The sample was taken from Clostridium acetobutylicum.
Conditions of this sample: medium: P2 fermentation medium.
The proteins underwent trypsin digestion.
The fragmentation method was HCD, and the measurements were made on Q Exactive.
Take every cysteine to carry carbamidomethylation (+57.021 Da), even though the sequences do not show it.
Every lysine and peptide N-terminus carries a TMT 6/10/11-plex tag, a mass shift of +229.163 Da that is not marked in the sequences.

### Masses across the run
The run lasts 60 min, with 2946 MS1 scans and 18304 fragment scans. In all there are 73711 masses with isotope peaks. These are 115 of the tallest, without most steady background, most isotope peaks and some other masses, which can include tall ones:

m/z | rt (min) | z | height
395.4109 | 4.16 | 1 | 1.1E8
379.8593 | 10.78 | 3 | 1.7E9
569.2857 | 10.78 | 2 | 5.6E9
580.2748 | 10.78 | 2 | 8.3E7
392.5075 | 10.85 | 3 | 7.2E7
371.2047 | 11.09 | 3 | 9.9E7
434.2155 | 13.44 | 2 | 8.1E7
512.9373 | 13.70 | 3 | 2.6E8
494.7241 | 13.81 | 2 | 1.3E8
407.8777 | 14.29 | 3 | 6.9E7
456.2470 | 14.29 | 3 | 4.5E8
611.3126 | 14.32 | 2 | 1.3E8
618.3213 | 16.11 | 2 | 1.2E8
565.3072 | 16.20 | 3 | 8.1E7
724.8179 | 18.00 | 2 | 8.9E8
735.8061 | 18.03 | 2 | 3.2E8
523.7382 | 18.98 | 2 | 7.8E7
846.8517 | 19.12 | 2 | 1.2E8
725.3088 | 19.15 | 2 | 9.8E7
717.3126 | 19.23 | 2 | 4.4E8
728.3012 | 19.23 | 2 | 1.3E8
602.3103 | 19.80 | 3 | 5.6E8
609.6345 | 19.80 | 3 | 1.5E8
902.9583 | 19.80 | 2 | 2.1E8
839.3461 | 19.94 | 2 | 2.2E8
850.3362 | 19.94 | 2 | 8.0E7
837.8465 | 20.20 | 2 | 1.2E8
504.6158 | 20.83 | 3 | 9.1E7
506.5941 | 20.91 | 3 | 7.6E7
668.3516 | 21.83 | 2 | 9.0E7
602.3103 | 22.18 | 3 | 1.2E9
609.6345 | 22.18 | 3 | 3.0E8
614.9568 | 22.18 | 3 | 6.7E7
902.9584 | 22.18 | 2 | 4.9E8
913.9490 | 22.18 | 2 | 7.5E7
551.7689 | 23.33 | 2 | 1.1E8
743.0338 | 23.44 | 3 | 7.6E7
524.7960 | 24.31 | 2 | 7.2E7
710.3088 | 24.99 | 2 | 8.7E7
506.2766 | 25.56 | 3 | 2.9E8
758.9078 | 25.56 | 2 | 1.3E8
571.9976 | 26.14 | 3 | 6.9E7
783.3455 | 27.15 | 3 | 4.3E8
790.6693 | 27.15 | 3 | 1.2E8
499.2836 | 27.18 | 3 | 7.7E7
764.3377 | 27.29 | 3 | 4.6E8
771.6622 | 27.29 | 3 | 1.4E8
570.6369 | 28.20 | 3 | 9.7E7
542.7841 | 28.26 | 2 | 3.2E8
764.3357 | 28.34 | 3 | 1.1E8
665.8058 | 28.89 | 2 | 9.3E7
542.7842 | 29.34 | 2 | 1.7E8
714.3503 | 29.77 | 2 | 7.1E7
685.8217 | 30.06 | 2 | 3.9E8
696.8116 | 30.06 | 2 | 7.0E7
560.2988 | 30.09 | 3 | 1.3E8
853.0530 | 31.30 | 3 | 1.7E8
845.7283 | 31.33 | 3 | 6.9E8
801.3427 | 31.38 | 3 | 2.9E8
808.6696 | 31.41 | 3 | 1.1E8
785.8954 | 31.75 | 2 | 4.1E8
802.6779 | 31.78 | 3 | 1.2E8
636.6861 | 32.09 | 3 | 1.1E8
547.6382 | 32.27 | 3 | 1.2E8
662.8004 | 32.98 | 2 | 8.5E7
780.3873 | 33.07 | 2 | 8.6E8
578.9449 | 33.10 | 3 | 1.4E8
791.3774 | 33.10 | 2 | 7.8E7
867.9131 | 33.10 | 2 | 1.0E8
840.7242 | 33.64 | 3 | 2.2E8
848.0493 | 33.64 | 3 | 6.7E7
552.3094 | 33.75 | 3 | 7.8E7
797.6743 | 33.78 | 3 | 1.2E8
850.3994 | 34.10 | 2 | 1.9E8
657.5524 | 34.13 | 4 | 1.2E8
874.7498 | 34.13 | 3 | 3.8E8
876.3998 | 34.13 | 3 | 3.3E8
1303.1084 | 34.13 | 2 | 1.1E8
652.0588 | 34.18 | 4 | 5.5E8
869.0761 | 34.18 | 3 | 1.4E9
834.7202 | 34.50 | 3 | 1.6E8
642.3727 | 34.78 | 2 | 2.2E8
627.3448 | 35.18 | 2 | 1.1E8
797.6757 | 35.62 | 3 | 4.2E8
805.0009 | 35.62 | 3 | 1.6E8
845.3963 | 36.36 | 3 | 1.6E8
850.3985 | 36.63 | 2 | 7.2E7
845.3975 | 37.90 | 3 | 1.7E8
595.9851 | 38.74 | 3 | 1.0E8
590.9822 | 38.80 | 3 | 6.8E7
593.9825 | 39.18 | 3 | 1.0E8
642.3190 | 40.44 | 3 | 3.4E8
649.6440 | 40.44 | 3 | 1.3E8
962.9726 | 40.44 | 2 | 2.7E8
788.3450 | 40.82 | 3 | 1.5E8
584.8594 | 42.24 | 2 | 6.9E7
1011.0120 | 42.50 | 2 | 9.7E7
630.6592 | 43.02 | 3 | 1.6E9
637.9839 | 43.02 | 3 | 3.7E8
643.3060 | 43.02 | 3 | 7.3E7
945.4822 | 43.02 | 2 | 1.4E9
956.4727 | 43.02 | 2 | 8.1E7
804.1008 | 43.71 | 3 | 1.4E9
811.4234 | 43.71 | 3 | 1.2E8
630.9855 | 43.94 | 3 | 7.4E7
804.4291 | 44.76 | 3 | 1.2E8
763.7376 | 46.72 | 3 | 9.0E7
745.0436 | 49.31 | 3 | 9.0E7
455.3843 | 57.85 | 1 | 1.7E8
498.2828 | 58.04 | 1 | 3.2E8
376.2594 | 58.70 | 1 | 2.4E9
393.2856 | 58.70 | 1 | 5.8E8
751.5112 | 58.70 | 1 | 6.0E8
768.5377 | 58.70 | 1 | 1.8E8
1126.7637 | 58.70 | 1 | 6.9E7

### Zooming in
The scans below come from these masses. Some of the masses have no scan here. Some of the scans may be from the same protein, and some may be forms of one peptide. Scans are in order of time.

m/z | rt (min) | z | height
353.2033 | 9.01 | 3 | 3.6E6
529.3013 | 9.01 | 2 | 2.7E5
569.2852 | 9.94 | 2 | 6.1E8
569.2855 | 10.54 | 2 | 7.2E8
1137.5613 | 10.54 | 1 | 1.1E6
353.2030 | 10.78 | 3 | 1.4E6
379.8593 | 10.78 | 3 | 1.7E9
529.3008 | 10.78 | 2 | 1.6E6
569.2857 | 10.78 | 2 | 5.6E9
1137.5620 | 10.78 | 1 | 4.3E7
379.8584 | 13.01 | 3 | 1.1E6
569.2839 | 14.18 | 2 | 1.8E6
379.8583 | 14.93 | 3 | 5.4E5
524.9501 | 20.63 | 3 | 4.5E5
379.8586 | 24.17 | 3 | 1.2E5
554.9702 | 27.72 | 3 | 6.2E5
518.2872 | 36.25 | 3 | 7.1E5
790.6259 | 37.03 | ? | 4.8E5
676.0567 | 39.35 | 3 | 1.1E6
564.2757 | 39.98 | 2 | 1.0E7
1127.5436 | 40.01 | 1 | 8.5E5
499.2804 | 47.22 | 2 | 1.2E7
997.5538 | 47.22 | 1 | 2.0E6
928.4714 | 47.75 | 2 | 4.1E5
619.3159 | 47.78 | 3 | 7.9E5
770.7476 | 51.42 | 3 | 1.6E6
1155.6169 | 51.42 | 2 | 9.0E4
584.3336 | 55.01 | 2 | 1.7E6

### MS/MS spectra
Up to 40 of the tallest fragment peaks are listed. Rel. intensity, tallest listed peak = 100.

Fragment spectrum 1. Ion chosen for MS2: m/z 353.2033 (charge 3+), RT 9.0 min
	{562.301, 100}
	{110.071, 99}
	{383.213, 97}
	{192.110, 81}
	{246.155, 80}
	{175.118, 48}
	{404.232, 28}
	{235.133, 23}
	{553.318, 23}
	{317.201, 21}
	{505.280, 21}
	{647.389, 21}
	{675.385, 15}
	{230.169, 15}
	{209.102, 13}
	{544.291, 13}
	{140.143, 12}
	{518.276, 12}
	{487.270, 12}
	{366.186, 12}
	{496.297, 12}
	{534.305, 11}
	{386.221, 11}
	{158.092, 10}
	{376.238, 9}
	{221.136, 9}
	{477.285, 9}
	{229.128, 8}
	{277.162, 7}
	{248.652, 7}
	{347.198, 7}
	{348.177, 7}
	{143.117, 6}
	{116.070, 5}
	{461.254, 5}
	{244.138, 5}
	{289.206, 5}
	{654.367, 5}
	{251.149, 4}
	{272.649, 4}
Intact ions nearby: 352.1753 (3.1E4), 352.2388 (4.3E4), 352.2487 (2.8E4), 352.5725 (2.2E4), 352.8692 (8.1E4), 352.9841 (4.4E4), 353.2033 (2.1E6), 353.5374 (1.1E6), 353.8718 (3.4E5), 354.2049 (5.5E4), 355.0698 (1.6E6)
What it could be:
#1 SSTGLHAR - 99%
Labelled peaks: {"imm H": 110.07, "y1-NH3": 158.09, "y1": 175.12, "y3++": 192.11, "internal HA": 209.10, "y2-NH3": 229.13, "cleaved tag": 230.17, "y2": 246.16, "y4++": 248.65, "internal LH": 251.15, "y5++": 277.16, "a1": 289.21, "b1": 317.20, "precursor-H2O+++": 347.20, "y3-NH3": 366.19, "a2": 376.24, "y3": 383.21, "b2-H2O": 386.22, "b2": 404.23, "a3": 477.29, "b3-H2O": 487.27, "y4": 496.30, "b3": 505.28, "a4": 534.31, "b4-H2O": 544.29, "y5": 553.32, "b4": 562.30, "a5": 647.39, "y6": 654.37, "b5": 675.39}

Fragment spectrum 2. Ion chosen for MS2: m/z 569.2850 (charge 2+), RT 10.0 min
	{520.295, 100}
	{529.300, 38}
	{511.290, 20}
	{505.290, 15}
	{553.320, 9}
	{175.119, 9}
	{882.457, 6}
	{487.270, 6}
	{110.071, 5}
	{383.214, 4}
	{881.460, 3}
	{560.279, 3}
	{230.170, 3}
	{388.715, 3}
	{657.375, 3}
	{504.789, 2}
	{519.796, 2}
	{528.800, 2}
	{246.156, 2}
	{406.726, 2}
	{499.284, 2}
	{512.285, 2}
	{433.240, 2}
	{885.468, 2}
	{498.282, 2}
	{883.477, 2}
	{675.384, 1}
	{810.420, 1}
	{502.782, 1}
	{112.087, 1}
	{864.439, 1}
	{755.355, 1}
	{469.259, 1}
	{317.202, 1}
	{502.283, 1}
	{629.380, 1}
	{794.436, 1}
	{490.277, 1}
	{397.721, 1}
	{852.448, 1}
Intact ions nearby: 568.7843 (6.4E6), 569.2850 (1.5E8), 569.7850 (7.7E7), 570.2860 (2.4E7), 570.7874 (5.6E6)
What it could be:
#1 SST(ph)GLHAR - 50%
#2 SS(ph)TGLHAR - 45%
#3 S(ph)STGLHAR - 5%
Labelled peaks (first sequence): {"imm H": 110.07, "imm R-NH3": 112.09, "y1": 175.12, "cleaved tag": 230.17, "y2": 246.16, "b1": 317.20, "y3": 383.21, "b6-H3PO4++": 397.72, "b7-H3PO4++": 433.24, "b3-H3PO4": 487.27, "precursor-H3PO4++": 520.30, "y5": 553.32, "precursor-H2O++": 560.28, "b5-H3PO4": 657.38, "b5": 755.36, "b6-H3PO4": 794.44}

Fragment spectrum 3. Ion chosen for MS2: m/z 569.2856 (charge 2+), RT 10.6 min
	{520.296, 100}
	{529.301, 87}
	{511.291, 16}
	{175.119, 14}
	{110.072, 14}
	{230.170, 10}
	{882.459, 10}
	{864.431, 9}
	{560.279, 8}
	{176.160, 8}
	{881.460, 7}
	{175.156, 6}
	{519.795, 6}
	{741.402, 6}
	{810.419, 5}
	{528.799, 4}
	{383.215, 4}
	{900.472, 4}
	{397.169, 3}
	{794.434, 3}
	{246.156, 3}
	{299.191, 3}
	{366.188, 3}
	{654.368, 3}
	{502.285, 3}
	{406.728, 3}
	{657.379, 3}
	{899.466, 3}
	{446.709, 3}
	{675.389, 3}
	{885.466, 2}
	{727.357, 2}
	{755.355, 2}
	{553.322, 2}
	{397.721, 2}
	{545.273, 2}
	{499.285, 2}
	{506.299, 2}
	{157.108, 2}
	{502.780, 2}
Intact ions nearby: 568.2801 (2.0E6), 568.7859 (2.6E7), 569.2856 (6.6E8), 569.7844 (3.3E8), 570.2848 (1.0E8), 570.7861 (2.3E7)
Compared with scan 1, the neutral mass is about 79.97 Da heavier. Shared peaks include that scan's y1, y2, y3, y5 and y6. Moved by the same mass: that scan's b1 to 397.17, b5 to 755.36.
What it could be:
#1 S(ph)STGLHAR - 99%
Labelled peaks: {"imm H": 110.07, "y1-H2O": 157.11, "y1": 175.12, "cleaved tag": 230.17, "y2": 246.16, "y3-NH3": 366.19, "y3": 383.22, "b1": 397.17, "b6-H3PO4++": 397.72, "b6++": 446.71, "precursor-H3PO4++": 520.30, "y5": 553.32, "precursor-H2O++": 560.28, "y6": 654.37, "b5-H3PO4": 657.38, "a5": 727.36, "y7": 741.40, "b5": 755.36, "b6-H3PO4": 794.43}

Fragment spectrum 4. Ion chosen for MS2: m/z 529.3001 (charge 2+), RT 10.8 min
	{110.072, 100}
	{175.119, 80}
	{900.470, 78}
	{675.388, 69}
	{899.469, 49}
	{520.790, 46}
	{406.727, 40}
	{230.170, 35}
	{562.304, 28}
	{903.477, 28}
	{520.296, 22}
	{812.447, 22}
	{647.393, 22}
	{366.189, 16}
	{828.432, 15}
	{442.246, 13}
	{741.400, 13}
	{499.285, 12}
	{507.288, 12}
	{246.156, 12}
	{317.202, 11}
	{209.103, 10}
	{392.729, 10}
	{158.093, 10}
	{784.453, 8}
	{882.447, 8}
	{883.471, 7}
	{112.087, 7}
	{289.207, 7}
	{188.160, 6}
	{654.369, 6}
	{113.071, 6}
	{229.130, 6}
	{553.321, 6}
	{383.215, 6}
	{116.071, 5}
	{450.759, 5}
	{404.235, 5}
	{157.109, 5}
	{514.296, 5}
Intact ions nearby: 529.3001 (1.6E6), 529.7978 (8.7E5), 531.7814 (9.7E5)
The same neutral mass as scan 1, at another charge, but 2 min later. Recurring here: scan 1's b2, b4, b5, y1, y2, y3, y5 and y6.
What it could be:
#1 SSTGLHAR - 99%
Labelled peaks: {"imm H": 110.07, "imm R-NH3": 112.09, "y1-H2O": 157.11, "y1-NH3": 158.09, "y1": 175.12, "internal HA": 209.10, "y2-NH3": 229.13, "cleaved tag": 230.17, "y2": 246.16, "a1": 289.21, "b1": 317.20, "y3-NH3": 366.19, "y3": 383.22, "b2": 404.24, "b6++": 406.73, "b7++": 442.25, "precursor-H2O++": 520.30, "precursor-NH3++": 520.79, "y5": 553.32, "b4": 562.30, "a5": 647.39, "y6": 654.37, "b5": 675.39, "y7": 741.40, "a6": 784.45, "b6": 812.45}

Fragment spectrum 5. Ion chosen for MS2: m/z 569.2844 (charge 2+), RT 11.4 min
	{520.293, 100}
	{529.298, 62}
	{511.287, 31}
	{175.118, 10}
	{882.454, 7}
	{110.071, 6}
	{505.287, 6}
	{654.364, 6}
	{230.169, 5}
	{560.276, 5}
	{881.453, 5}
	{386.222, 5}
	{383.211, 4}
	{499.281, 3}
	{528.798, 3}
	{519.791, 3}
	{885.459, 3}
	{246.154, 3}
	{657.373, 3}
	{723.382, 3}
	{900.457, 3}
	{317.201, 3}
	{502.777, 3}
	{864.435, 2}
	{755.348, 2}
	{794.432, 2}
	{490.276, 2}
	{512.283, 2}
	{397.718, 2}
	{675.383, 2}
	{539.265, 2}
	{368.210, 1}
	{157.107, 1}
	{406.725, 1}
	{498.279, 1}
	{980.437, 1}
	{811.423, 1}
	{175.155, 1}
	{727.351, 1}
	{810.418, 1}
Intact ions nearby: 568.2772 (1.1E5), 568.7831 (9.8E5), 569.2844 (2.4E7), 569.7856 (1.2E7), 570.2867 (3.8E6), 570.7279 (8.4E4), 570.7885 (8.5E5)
The same precursor as scan 3. A modification may sit on another residue here, which would move the fragments between the two sites. Recurring here: scan 3's b5, y1, y2, y3 and y6.
What it could be:
#1 SS(ph)TGLHAR - 95%
Labelled peaks: {"imm H": 110.07, "y1-H2O": 157.11, "y1": 175.12, "cleaved tag": 230.17, "y2": 246.15, "b1": 317.20, "y3": 383.21, "b2-H3PO4": 386.22, "b6-H3PO4++": 397.72, "precursor-H3PO4++": 520.29, "precursor-H2O++": 560.28, "y6": 654.36, "b5-H3PO4": 657.37, "y7-H3PO4": 723.38, "a5": 727.35, "b5": 755.35, "b6-H3PO4": 794.43}

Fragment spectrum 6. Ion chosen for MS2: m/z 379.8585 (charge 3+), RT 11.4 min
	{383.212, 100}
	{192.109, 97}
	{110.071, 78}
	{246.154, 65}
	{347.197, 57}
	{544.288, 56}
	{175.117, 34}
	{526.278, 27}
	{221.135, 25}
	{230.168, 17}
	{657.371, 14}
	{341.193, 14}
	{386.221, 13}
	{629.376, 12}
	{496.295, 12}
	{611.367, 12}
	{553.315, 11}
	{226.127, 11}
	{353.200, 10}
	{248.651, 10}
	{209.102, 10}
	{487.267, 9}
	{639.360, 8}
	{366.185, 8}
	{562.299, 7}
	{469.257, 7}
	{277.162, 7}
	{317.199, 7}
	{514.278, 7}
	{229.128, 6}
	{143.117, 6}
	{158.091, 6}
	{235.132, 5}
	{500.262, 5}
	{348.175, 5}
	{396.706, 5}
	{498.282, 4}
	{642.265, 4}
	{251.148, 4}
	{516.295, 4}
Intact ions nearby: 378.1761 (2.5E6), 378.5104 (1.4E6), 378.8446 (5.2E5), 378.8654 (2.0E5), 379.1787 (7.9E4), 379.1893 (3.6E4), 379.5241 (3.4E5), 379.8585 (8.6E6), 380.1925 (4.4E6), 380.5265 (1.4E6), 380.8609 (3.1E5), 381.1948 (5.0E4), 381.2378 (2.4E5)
The same neutral mass as scan 5, at another charge and at about the same time. Recurring here: that scan's b1, y1, y2 and y3.
What it could be:
#1 SS(ph)TGLHAR - 70%
#2 SST(ph)GLHAR - 20%
#3 S(ph)STGLHAR - 5%
Labelled peaks (first sequence): {"imm H": 110.07, "y1-NH3": 158.09, "y1": 175.12, "y3++": 192.11, "internal HA": 209.10, "y2-NH3": 229.13, "cleaved tag": 230.17, "y2": 246.15, "y4++": 248.65, "internal LH": 251.15, "y5++": 277.16, "b1": 317.20, "precursor-H3PO4+++": 347.20, "y3-NH3": 366.19, "y3": 383.21, "b2-H3PO4": 386.22, "b3-H3PO4": 487.27, "y4": 496.30, "b4-H3PO4": 544.29, "y5": 553.32, "b4": 642.27, "b5-H3PO4": 657.37}

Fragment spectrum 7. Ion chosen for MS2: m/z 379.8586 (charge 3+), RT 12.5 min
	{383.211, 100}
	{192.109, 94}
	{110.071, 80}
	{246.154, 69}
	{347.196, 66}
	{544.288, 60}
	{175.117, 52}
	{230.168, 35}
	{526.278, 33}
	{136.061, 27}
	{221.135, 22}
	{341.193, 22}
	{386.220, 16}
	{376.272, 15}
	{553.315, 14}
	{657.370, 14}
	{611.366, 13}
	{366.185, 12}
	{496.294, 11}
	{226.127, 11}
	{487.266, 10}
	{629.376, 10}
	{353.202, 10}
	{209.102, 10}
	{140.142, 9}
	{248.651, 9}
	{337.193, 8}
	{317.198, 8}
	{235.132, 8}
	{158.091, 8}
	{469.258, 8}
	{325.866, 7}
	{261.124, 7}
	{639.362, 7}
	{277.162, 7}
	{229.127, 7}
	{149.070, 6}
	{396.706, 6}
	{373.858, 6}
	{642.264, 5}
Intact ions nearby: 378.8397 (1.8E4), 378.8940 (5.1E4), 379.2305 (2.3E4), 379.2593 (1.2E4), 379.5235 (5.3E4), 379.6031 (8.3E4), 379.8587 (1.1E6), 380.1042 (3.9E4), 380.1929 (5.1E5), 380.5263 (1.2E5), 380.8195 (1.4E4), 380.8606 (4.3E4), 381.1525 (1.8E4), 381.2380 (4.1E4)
The same neutral mass as scan 5, in a different charge state. The peaks in common include that scan's b1, y1, y2 and y3.
What it could be:
#1 SS(ph)TGLHAR - 65%
#2 SST(ph)GLHAR - 25%
#3 S(ph)STGLHAR - 10%
Labelled peaks (first sequence): {"imm H": 110.07, "y1-NH3": 158.09, "y1": 175.12, "y3++": 192.11, "internal HA": 209.10, "y2-NH3": 229.13, "cleaved tag": 230.17, "y2": 246.15, "y4++": 248.65, "y5++": 277.16, "b1": 317.20, "precursor-H3PO4+++": 347.20, "y3-NH3": 366.19, "y3": 383.21, "b2-H3PO4": 386.22, "b3-H3PO4": 487.27, "y4": 496.29, "b4-H3PO4": 544.29, "y5": 553.32, "b4": 642.26, "b5-H3PO4": 657.37}

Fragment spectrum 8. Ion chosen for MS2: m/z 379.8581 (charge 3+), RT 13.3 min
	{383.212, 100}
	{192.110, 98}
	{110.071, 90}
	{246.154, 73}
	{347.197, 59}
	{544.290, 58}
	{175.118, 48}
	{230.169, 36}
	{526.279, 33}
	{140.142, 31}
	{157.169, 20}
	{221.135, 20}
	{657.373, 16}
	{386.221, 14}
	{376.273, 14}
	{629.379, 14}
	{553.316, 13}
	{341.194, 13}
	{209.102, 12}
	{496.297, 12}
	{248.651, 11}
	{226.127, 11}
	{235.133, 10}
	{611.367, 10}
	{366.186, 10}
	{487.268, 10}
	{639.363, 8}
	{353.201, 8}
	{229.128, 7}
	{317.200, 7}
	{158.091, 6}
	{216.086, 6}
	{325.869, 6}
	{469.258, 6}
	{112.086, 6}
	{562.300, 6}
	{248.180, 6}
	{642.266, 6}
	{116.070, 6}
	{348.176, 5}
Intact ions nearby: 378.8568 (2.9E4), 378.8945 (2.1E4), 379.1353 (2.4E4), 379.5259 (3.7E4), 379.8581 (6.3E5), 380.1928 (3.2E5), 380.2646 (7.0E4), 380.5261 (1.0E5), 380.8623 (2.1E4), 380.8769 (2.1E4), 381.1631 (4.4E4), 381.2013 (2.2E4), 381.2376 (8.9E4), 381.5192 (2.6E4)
Same neutral mass as scan 5, in a different charge state, but 2 min later. Recurring here: that scan's b1, y1, y2 and y3.
What it could be:
#1 SS(ph)TGLHAR - 65%
#2 SST(ph)GLHAR - 25%
#3 S(ph)STGLHAR - 5%
Labelled peaks (first sequence): {"imm H": 110.07, "imm R-NH3": 112.09, "y1-NH3": 158.09, "y1": 175.12, "y3++": 192.11, "internal HA": 209.10, "y2-NH3": 229.13, "cleaved tag": 230.17, "y2": 246.15, "y4++": 248.65, "b1": 317.20, "precursor-H3PO4+++": 347.20, "y3-NH3": 366.19, "y3": 383.21, "b2-H3PO4": 386.22, "b3-H3PO4": 487.27, "y4": 496.30, "b4-H3PO4": 544.29, "y5": 553.32, "b4": 642.27, "b5-H3PO4": 657.37}

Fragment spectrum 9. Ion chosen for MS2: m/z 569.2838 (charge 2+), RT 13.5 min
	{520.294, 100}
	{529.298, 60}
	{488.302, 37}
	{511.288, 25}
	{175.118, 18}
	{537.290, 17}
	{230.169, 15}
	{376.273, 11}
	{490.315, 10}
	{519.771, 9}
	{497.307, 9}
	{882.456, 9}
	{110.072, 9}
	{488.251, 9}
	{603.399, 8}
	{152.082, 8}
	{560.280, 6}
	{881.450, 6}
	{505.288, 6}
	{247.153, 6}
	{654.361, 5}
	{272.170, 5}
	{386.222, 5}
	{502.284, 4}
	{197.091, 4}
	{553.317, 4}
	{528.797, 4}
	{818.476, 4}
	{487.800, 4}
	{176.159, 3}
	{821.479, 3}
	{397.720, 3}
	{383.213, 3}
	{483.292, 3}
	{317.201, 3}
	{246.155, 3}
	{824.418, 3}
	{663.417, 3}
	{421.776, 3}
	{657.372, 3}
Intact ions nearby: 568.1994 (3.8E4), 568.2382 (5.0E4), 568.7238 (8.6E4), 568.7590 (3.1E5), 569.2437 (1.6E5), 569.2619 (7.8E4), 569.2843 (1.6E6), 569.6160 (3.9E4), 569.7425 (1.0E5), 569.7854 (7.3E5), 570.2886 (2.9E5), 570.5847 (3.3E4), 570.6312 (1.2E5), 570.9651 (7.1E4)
Same precursor as scan 5, but 2 min later. Shared peaks include scan 5's b1, y1, y2, y3 and y6.
What it could be:
#1 SS(ph)TGLHAR - 75%
#2 S(ph)STGLHAR - 10%
Labelled peaks (first sequence): {"imm H": 110.07, "y1": 175.12, "cleaved tag": 230.17, "y2": 246.16, "b1": 317.20, "y3": 383.21, "b2-H3PO4": 386.22, "b6-H3PO4++": 397.72, "precursor-H3PO4++": 520.29, "y5": 553.32, "precursor-H2O++": 560.28, "y6": 654.36, "b5-H3PO4": 657.37}

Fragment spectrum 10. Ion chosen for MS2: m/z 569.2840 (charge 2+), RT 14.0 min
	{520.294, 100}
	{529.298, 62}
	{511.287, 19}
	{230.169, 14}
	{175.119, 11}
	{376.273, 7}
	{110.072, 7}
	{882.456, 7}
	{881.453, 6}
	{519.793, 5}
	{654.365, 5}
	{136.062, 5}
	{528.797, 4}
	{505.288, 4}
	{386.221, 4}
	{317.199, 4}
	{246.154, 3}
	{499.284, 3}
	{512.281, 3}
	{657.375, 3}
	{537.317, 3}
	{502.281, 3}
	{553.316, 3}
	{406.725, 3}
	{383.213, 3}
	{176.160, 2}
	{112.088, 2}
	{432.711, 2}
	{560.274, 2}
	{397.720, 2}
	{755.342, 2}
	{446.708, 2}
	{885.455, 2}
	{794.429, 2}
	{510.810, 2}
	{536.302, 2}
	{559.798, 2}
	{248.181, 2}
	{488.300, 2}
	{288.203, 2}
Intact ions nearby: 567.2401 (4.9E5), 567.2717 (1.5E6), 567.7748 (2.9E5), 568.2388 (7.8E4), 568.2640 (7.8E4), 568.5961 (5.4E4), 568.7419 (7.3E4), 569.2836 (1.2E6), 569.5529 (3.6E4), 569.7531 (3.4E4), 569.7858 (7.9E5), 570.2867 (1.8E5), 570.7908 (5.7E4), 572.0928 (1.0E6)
The same precursor as scan 5, but 3 min later. The peaks in common include that scan's b1, b5, y1, y2, y3 and y6.
What it could be:
#1 SS(ph)TGLHAR - 90%
#2 S(ph)STGLHAR - 5%
Labelled peaks (first sequence): {"imm H": 110.07, "imm R-NH3": 112.09, "y1": 175.12, "cleaved tag": 230.17, "y2": 246.15, "b1": 317.20, "y3": 383.21, "b2-H3PO4": 386.22, "b6-H3PO4++": 397.72, "b6++": 446.71, "precursor-H3PO4++": 520.29, "y5": 553.32, "precursor-H2O++": 560.27, "y6": 654.37, "b5-H3PO4": 657.38, "b5": 755.34, "b6-H3PO4": 794.43}

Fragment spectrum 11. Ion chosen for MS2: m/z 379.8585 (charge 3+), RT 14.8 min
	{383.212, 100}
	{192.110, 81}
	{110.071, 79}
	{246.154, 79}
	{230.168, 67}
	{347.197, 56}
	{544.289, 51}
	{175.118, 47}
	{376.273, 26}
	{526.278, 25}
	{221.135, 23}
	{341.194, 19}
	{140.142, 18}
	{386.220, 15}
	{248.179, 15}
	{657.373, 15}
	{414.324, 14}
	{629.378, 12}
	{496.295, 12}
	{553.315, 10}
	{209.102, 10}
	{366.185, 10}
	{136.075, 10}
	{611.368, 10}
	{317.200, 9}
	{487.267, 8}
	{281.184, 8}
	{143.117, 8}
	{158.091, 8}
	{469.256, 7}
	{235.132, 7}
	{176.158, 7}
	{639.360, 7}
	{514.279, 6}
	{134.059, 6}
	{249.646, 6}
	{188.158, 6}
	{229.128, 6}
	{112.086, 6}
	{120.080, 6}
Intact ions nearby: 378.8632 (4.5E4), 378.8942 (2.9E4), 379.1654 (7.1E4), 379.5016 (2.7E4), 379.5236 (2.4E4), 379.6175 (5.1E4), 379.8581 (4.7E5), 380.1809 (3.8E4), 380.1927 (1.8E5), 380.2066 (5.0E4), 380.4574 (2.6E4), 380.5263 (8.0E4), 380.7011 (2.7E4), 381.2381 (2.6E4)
Same neutral mass as scan 10, in a different charge state. Recurring here: scan 10's b1, y1, y2, y3 and y5.
What it could be:
#1 SS(ph)TGLHAR - 60%
#2 SST(ph)GLHAR - 30%
#3 S(ph)STGLHAR - 5%
Labelled peaks (first sequence): {"imm H": 110.07, "imm R-NH3": 112.09, "y1-NH3": 158.09, "y1": 175.12, "y3++": 192.11, "internal HA": 209.10, "y2-NH3": 229.13, "cleaved tag": 230.17, "y2": 246.15, "b1": 317.20, "precursor-H3PO4+++": 347.20, "y3-NH3": 366.19, "y3": 383.21, "b2-H3PO4": 386.22, "b3-H3PO4": 487.27, "y4": 496.30, "b4-H3PO4": 544.29, "y5": 553.32, "b5-H3PO4": 657.37}

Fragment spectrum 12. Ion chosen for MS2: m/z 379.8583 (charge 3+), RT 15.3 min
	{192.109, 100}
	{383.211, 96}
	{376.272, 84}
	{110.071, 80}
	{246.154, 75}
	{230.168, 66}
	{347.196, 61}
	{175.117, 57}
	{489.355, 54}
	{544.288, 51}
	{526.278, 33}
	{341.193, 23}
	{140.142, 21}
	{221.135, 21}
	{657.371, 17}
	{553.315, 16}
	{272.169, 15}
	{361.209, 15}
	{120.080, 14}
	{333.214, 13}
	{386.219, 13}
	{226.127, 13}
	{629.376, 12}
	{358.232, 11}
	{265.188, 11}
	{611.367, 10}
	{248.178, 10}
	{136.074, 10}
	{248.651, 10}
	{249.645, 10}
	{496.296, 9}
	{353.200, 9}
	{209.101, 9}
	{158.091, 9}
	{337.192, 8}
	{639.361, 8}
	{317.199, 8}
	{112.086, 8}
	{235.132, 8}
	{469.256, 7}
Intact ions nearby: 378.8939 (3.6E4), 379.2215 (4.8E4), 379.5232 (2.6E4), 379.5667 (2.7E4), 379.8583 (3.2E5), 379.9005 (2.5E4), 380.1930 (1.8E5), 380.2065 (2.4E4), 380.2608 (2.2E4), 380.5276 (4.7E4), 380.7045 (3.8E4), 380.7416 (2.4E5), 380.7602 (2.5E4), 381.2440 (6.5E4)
The same neutral mass as scan 10, in a different charge state. Shared peaks include that scan's b1, y1, y2, y3 and y5.
What it could be:
#1 SS(ph)TGLHAR - 60%
#2 SST(ph)GLHAR - 30%
#3 S(ph)STGLHAR - 5%
Labelled peaks (first sequence): {"imm H": 110.07, "imm R-NH3": 112.09, "y1-NH3": 158.09, "y1": 175.12, "y3++": 192.11, "internal HA": 209.10, "cleaved tag": 230.17, "y2": 246.15, "y4++": 248.65, "b1": 317.20, "precursor-H3PO4+++": 347.20, "y3": 383.21, "b2-H3PO4": 386.22, "y4": 496.30, "b4-H3PO4": 544.29, "y5": 553.32, "b5-H3PO4": 657.37}

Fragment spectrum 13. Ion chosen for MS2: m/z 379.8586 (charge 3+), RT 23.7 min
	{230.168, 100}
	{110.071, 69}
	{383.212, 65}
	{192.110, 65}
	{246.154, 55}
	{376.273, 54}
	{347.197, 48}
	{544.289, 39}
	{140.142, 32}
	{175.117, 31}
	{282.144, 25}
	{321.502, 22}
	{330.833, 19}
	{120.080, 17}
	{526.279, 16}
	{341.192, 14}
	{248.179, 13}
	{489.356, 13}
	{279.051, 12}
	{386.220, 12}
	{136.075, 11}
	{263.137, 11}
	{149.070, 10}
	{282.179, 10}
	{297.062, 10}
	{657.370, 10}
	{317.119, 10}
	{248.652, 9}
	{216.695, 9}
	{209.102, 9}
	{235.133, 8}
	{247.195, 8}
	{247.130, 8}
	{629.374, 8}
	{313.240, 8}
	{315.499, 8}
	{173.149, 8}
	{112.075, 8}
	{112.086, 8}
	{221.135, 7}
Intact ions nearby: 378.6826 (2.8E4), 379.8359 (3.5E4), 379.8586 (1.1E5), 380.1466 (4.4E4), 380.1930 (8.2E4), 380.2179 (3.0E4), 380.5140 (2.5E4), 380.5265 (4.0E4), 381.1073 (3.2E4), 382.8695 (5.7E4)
What it could be:
#1 S(ph)STGLHAR - 45%
#2 SS(ph)TGLHAR - 30%
#3 SST(ph)GLHAR - 20%
Labelled peaks (first sequence): {"imm H": 110.07, "imm R-NH3": 112.09, "y1": 175.12, "y3++": 192.11, "internal HA": 209.10, "cleaved tag": 230.17, "y2": 246.15, "y4++": 248.65, "precursor-H3PO4+++": 347.20, "y3": 383.21, "b2-H3PO4": 386.22, "b4-H3PO4": 544.29, "b5-H3PO4": 657.37}

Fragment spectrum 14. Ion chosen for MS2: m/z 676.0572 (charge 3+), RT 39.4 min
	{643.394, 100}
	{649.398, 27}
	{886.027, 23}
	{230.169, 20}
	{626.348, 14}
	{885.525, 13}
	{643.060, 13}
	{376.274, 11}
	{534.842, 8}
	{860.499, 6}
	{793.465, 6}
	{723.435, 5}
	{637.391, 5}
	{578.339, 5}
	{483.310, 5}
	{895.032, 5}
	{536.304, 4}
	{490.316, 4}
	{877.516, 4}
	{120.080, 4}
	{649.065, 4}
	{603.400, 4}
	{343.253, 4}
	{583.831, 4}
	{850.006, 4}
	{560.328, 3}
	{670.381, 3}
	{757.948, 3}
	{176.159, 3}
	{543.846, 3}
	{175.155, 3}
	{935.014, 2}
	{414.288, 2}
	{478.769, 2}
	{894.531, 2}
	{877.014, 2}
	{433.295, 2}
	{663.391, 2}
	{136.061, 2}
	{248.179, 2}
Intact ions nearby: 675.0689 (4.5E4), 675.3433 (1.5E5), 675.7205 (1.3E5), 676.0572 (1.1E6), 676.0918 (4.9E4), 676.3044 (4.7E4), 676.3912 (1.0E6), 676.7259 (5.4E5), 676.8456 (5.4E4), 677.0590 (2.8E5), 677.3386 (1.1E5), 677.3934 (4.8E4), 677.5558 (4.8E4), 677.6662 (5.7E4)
What it could be:
#1 LAS(ph)LKDQEINK - 99%
Labelled peaks: {"cleaved tag": 230.17, "b1": 343.25, "y1": 376.27, "b2": 414.29, "b3-H3PO4": 483.31, "y2": 490.32, "b6-H3PO4++": 534.84, "b6++": 583.83, "y3": 603.40, "precursor-H3PO4+++": 643.39, "b8-H3PO4++": 663.39, "precursor-NH3+++": 670.38, "y8++": 723.44, "y9-H3PO4++": 757.95, "y10-H3PO4++": 793.47, "y5": 860.50}

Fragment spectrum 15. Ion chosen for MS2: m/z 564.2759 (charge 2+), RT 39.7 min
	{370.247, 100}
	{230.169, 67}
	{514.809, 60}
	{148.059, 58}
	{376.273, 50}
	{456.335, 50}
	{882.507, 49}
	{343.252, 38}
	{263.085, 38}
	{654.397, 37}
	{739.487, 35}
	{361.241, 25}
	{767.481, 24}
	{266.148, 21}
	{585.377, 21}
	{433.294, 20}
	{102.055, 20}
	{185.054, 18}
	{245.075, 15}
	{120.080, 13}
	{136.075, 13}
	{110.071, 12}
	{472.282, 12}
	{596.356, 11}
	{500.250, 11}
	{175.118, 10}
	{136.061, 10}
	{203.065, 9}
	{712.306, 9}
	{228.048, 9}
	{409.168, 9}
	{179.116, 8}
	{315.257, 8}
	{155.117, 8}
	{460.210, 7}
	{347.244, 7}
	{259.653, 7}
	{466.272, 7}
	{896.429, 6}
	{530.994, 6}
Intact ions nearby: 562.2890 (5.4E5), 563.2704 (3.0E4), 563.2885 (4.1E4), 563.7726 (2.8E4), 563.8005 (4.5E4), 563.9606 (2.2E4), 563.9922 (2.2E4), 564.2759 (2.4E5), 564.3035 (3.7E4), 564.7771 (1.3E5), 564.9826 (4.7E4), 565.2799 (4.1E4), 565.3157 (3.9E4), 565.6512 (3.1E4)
What it could be:
#1 LIES(ph)LDE - 99%
Labelled peaks: {"imm E": 102.06, "y1": 148.06, "cleaved tag": 230.17, "y2-H2O": 245.08, "y2": 263.09, "a1": 315.26, "b1": 343.25, "b2": 456.34, "b3": 585.38, "b4-H3PO4": 654.40, "b5-H3PO4": 767.48, "b6-H3PO4": 882.51}

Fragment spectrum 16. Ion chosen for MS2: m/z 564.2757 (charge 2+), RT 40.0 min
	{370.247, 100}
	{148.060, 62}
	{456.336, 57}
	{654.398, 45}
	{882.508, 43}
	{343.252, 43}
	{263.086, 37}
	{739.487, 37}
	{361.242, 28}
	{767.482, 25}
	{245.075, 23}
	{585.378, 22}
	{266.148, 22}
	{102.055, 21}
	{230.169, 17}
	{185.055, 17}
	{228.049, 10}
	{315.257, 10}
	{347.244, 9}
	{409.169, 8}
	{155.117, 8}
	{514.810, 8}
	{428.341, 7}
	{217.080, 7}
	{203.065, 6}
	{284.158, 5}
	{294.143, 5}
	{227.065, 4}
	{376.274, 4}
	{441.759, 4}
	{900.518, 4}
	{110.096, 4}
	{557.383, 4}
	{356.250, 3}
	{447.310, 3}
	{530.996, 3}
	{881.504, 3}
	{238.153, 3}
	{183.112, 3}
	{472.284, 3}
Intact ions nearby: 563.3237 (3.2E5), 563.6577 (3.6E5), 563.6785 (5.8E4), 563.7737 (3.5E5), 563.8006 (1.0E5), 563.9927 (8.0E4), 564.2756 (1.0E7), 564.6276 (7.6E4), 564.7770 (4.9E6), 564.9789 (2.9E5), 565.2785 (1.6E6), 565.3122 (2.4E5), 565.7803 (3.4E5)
The same precursor as scan 15 and at about the same time. The peaks in common include scan 15's b1, b2, b3, y1 and y2.
What it could be:
#1 LIES(ph)LDE - 99%
Labelled peaks: {"imm E": 102.06, "y1": 148.06, "cleaved tag": 230.17, "y2-H2O": 245.08, "y2": 263.09, "a1": 315.26, "b1": 343.25, "a2": 428.34, "b2": 456.34, "a3": 557.38, "b3": 585.38, "b4-H3PO4": 654.40, "b5-H3PO4": 767.48, "b6-H3PO4": 882.51}

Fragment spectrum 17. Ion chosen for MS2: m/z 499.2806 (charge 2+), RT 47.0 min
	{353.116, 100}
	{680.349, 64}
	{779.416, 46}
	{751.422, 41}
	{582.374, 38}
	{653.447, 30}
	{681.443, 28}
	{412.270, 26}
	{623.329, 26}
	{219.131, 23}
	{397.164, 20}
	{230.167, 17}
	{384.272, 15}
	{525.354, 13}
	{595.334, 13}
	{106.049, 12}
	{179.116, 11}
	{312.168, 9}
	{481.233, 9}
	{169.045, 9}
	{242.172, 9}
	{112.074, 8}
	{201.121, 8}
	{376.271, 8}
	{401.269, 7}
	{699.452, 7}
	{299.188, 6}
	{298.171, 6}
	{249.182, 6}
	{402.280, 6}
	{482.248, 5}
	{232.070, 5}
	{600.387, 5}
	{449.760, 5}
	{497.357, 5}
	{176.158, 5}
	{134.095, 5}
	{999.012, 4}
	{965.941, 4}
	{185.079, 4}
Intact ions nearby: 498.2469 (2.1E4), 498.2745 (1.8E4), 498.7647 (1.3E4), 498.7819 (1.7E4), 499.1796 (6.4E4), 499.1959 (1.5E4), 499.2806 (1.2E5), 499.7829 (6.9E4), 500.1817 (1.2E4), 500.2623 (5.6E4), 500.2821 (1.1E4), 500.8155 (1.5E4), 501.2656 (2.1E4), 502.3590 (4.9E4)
What it could be:
#1 S(ph)LIGVLS - 99%
Labelled peaks: {"y1": 106.05, "y2-H2O": 201.12, "y2": 219.13, "cleaved tag": 230.17, "b1": 397.16, "b2-H3PO4": 412.27, "a2": 482.25, "b3-H3PO4": 525.35, "b4-H3PO4": 582.37, "a3": 595.33, "b3": 623.33, "b4": 680.35, "b5-H3PO4": 681.44, "a5": 751.42, "b5": 779.42}

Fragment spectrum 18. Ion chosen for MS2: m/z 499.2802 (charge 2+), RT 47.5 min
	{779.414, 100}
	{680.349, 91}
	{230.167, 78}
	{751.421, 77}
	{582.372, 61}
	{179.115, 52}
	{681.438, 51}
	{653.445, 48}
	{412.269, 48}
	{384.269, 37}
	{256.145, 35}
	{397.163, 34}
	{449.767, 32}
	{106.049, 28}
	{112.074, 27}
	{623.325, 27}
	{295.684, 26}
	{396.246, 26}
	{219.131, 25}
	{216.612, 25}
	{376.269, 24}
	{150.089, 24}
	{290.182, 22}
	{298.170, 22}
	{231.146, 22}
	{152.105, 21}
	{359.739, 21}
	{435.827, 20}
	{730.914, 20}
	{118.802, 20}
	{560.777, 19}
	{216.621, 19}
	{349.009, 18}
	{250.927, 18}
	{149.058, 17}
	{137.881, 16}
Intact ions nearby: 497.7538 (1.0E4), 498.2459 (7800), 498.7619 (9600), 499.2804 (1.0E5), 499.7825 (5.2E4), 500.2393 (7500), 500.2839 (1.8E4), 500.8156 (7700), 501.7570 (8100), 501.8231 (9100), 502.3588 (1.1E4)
The same precursor as scan 17. Recurring here: scan 17's b1, b3, b4, b5, y1 and y2.
What it could be:
#1 S(ph)LIGVLS - 99%
Labelled peaks: {"y1": 106.05, "y2": 219.13, "cleaved tag": 230.17, "b1": 397.16, "b2-H3PO4": 412.27, "b4-H3PO4": 582.37, "b3": 623.33, "b4": 680.35, "b5-H3PO4": 681.44, "a5": 751.42, "b5": 779.41}

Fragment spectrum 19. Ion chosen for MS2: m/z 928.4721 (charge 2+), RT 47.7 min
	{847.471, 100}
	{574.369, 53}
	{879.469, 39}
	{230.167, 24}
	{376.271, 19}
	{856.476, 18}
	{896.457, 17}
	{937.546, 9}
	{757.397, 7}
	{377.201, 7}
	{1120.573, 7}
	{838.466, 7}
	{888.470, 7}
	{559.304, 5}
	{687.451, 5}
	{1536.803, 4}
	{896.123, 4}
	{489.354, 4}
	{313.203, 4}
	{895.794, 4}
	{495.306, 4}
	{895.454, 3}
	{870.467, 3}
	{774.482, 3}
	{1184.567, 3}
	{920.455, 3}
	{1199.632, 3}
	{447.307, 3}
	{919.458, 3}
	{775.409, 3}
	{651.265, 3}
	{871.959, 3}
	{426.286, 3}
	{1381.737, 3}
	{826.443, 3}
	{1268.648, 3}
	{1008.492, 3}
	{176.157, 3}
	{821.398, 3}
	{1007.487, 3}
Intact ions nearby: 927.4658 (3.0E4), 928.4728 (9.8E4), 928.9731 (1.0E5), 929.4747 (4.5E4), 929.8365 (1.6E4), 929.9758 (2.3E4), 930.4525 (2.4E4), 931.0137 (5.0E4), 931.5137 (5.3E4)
What it could be:
#1 M(ox)LS(ph)FDYSIPTK - 99%
Labelled peaks: {"cleaved tag": 230.17, "y1": 376.27, "b1": 377.20, "b2-CH4SO": 426.29, "b3-H3PO4": 559.30, "y3": 574.37, "y4": 687.45, "y5": 774.48, "b5-H3PO4": 821.40, "precursor-H3PO4++": 879.47, "precursor-CH4SO++": 896.46, "precursor-H2O++": 919.46, "y6": 937.55, "b8-H3PO4": 1184.57, "y8": 1199.63, "y9-H3PO4": 1268.65, "y10-H3PO4": 1381.74}

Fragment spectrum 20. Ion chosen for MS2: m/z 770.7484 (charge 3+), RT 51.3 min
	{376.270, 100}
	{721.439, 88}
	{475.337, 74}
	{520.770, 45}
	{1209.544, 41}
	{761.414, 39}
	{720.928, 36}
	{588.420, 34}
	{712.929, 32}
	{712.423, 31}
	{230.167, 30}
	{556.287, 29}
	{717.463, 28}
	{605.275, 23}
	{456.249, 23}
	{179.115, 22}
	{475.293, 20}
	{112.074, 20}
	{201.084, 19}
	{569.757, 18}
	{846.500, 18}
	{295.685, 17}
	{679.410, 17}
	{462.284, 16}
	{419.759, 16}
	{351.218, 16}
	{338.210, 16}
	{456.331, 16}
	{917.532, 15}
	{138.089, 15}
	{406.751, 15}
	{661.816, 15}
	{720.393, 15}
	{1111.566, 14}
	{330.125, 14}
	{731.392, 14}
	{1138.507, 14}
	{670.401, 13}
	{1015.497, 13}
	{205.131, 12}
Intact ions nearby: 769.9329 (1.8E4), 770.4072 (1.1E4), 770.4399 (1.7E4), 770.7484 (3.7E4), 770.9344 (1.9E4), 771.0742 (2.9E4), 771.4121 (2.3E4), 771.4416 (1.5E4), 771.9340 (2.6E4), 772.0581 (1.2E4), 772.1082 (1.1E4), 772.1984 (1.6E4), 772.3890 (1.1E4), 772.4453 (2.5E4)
What it could be:
#1 LIVS(ph)GDDEALAAEEIVK - 99%
Labelled peaks: {"cleaved tag": 230.17, "internal AEE": 330.13, "y1": 376.27, "b2": 456.33, "y2": 475.34, "y3": 588.42, "y4": 717.46, "y5": 846.50, "y6": 917.53, "b9-H3PO4": 1111.57, "b8": 1138.51, "b9": 1209.54}

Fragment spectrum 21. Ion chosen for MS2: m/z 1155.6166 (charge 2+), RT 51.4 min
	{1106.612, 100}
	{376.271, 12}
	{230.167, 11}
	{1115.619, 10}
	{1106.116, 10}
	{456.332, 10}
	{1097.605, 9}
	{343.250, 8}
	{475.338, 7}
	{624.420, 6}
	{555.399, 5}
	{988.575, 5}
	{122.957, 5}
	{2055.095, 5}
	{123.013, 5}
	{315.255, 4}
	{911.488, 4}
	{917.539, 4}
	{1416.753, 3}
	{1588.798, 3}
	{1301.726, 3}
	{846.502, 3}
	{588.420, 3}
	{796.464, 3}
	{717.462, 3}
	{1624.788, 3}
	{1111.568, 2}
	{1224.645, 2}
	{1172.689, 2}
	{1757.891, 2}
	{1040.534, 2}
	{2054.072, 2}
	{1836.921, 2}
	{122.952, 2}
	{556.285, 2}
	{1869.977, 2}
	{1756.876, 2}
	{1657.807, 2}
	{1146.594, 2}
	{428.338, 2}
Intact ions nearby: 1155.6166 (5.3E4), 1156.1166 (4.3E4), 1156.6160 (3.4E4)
The same neutral mass as scan 20, in a different charge state and at about the same time. Recurring here: that scan's b2, y1, y2, y3, y4, y5 and y6.
What it could be:
#1 LIVS(ph)GDDEALAAEEIVK - 99%
Labelled peaks: {"cleaved tag": 230.17, "a1": 315.26, "b1": 343.25, "y1": 376.27, "a2": 428.34, "b2": 456.33, "y2": 475.34, "b3": 555.40, "y3": 588.42, "b4-H3PO4": 624.42, "y4": 717.46, "b6-H3PO4": 796.46, "y5": 846.50, "b7-H3PO4": 911.49, "y6": 917.54, "y7": 988.58, "b8-H3PO4": 1040.53, "precursor-H3PO4++": 1106.61, "b9-H3PO4": 1111.57, "precursor-H2O++": 1146.59, "y9": 1172.69, "b10-H3PO4": 1224.65, "y10": 1301.73, "y11": 1416.75, "y13": 1588.80, "y16-H3PO4": 1869.98}

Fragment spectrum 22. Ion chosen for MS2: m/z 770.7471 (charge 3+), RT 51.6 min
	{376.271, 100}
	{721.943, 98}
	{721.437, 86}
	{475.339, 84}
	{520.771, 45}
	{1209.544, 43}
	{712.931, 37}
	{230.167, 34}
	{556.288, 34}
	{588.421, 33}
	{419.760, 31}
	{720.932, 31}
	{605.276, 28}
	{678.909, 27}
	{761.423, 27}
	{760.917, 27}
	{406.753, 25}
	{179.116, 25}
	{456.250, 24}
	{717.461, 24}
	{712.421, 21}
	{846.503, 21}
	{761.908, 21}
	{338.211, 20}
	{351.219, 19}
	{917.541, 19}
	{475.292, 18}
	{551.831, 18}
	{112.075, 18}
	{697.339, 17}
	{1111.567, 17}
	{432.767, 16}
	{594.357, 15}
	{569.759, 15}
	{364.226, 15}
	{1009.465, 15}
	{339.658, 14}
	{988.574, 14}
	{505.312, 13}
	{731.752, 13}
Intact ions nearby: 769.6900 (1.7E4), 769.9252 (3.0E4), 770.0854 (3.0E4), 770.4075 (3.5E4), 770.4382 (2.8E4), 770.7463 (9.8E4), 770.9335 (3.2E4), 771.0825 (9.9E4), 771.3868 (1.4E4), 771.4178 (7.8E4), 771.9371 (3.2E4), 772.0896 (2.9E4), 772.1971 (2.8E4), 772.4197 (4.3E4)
The same neutral mass as scan 21, in a different charge state and at about the same time. Shared peaks include scan 21's y1, y2, y3, y4, y5, y6 and y7.
What it could be:
#1 LIVS(ph)GDDEALAAEEIVK - 99%
Labelled peaks: {"cleaved tag": 230.17, "y1": 376.27, "y2": 475.34, "y3": 588.42, "y4": 717.46, "y5": 846.50, "y6": 917.54, "y7": 988.57, "b7": 1009.47, "b9-H3PO4": 1111.57, "b9": 1209.54}

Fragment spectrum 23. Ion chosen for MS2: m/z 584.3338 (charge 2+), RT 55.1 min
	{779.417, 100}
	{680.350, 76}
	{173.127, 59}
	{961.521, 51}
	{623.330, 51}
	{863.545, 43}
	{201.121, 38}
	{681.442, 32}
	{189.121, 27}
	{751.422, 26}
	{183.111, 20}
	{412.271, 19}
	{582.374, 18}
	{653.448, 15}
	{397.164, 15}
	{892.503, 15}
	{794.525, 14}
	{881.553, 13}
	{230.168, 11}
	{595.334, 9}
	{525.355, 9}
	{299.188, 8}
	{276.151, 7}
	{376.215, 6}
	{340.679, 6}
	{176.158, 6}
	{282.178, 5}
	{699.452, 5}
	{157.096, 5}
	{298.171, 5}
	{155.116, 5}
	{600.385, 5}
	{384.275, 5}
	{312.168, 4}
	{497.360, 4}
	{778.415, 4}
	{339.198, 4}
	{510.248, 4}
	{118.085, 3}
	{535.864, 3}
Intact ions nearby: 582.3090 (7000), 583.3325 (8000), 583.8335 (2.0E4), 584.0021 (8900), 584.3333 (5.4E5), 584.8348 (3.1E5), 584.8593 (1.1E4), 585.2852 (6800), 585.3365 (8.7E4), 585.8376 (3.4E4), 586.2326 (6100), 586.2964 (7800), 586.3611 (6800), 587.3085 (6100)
Compared with scan 17, the neutral mass is about 170.11 Da heavier. Shared peaks include scan 17's b1, b3, b4 and b5. Shifted by that mass: that scan's y1 to 276.15 (y3 here).
What it could be:
#1 S(ph)LIGVLSLG - 99%
Labelled peaks: {"internal GV": 157.10, "internal LS-CO": 173.13, "internal LS-H2O": 183.11, "y2": 189.12, "internal LS": 201.12, "cleaved tag": 230.17, "y3": 276.15, "b1": 397.16, "b2-H3PO4": 412.27, "b2": 510.25, "b3-H3PO4": 525.36, "b4-H3PO4": 582.37, "a3": 595.33, "b3": 623.33, "b4": 680.35, "b5-H3PO4": 681.44, "a5": 751.42, "b5": 779.42, "b6-H3PO4": 794.53, "b7-H3PO4": 881.55, "b6": 892.50, "b7-H2O": 961.52}

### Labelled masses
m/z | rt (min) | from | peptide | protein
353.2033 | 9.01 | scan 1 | SSTGLHAR | Phosphocarrier protein HPr (Q97I34)
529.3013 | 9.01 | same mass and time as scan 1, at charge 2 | SSTGLHAR | Phosphocarrier protein HPr (Q97I34)
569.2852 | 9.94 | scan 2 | SST(ph)GLHAR (site uncertain) | Phosphocarrier protein HPr (Q97I34)
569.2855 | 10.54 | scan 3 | S(ph)STGLHAR | Phosphocarrier protein HPr (Q97I34)
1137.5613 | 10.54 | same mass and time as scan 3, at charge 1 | S(ph)STGLHAR | Phosphocarrier protein HPr (Q97I34)
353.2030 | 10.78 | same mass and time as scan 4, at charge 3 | SSTGLHAR | Phosphocarrier protein HPr (Q97I34)
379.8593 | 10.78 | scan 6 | SS(ph)TGLHAR (site uncertain) | Phosphocarrier protein HPr (Q97I34)
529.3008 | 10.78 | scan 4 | SSTGLHAR | Phosphocarrier protein HPr (Q97I34)
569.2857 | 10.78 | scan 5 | SS(ph)TGLHAR | Phosphocarrier protein HPr (Q97I34)
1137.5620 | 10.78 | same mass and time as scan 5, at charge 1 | SS(ph)TGLHAR | Phosphocarrier protein HPr (Q97I34)
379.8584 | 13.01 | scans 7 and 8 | SS(ph)TGLHAR (site uncertain) | Phosphocarrier protein HPr (Q97I34)
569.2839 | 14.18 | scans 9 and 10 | SS(ph)TGLHAR (site uncertain) | Phosphocarrier protein HPr (Q97I34)
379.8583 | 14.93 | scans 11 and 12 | SS(ph)TGLHAR (site uncertain) | Phosphocarrier protein HPr (Q97I34)
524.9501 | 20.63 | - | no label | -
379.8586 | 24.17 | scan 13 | S(ph)STGLHAR (site uncertain) | Phosphocarrier protein HPr (Q97I34)
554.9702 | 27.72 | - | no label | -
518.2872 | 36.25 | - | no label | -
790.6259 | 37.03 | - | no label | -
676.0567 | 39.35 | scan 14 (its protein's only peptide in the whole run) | LAS(ph)LKDQEINK | tyrS1 (rests on one peptide)
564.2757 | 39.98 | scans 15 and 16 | LIES(ph)LDE | Phosphocarrier protein HPr (Q97I34)
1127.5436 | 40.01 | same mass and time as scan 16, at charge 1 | LIES(ph)LDE | Phosphocarrier protein HPr (Q97I34)
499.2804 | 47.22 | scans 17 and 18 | S(ph)LIGVLS | Phosphocarrier protein HPr (Q97I34)
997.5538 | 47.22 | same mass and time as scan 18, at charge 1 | S(ph)LIGVLS | Phosphocarrier protein HPr (Q97I34)
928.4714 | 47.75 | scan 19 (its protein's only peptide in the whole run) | M(ox)LS(ph)FDYSIPTK | bdhA (rests on one peptide)
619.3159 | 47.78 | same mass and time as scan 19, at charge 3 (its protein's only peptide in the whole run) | M(ox)LS(ph)FDYSIPTK | bdhA (rests on one peptide)
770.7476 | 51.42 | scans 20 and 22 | LIVS(ph)GDDEALAAEEIVK | Phosphocarrier protein HPr (Q97I34)
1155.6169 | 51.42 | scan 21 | LIVS(ph)GDDEALAAEEIVK | Phosphocarrier protein HPr (Q97I34)
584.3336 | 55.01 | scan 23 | S(ph)LIGVLSLG | Phosphocarrier protein HPr (Q97I34)

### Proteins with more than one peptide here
- Scans 1, 2, 3, 4, 5, 6, 7, 8, 9, 10, 11, 12, 13, 15, 16, 17, 18, 20, 21, 22 and 23: 5 peptides of Phosphocarrier protein HPr (CA_C1820, Q97I34). These scans cover residues 10-17, 46-54 and 63-86 of its 86 residues.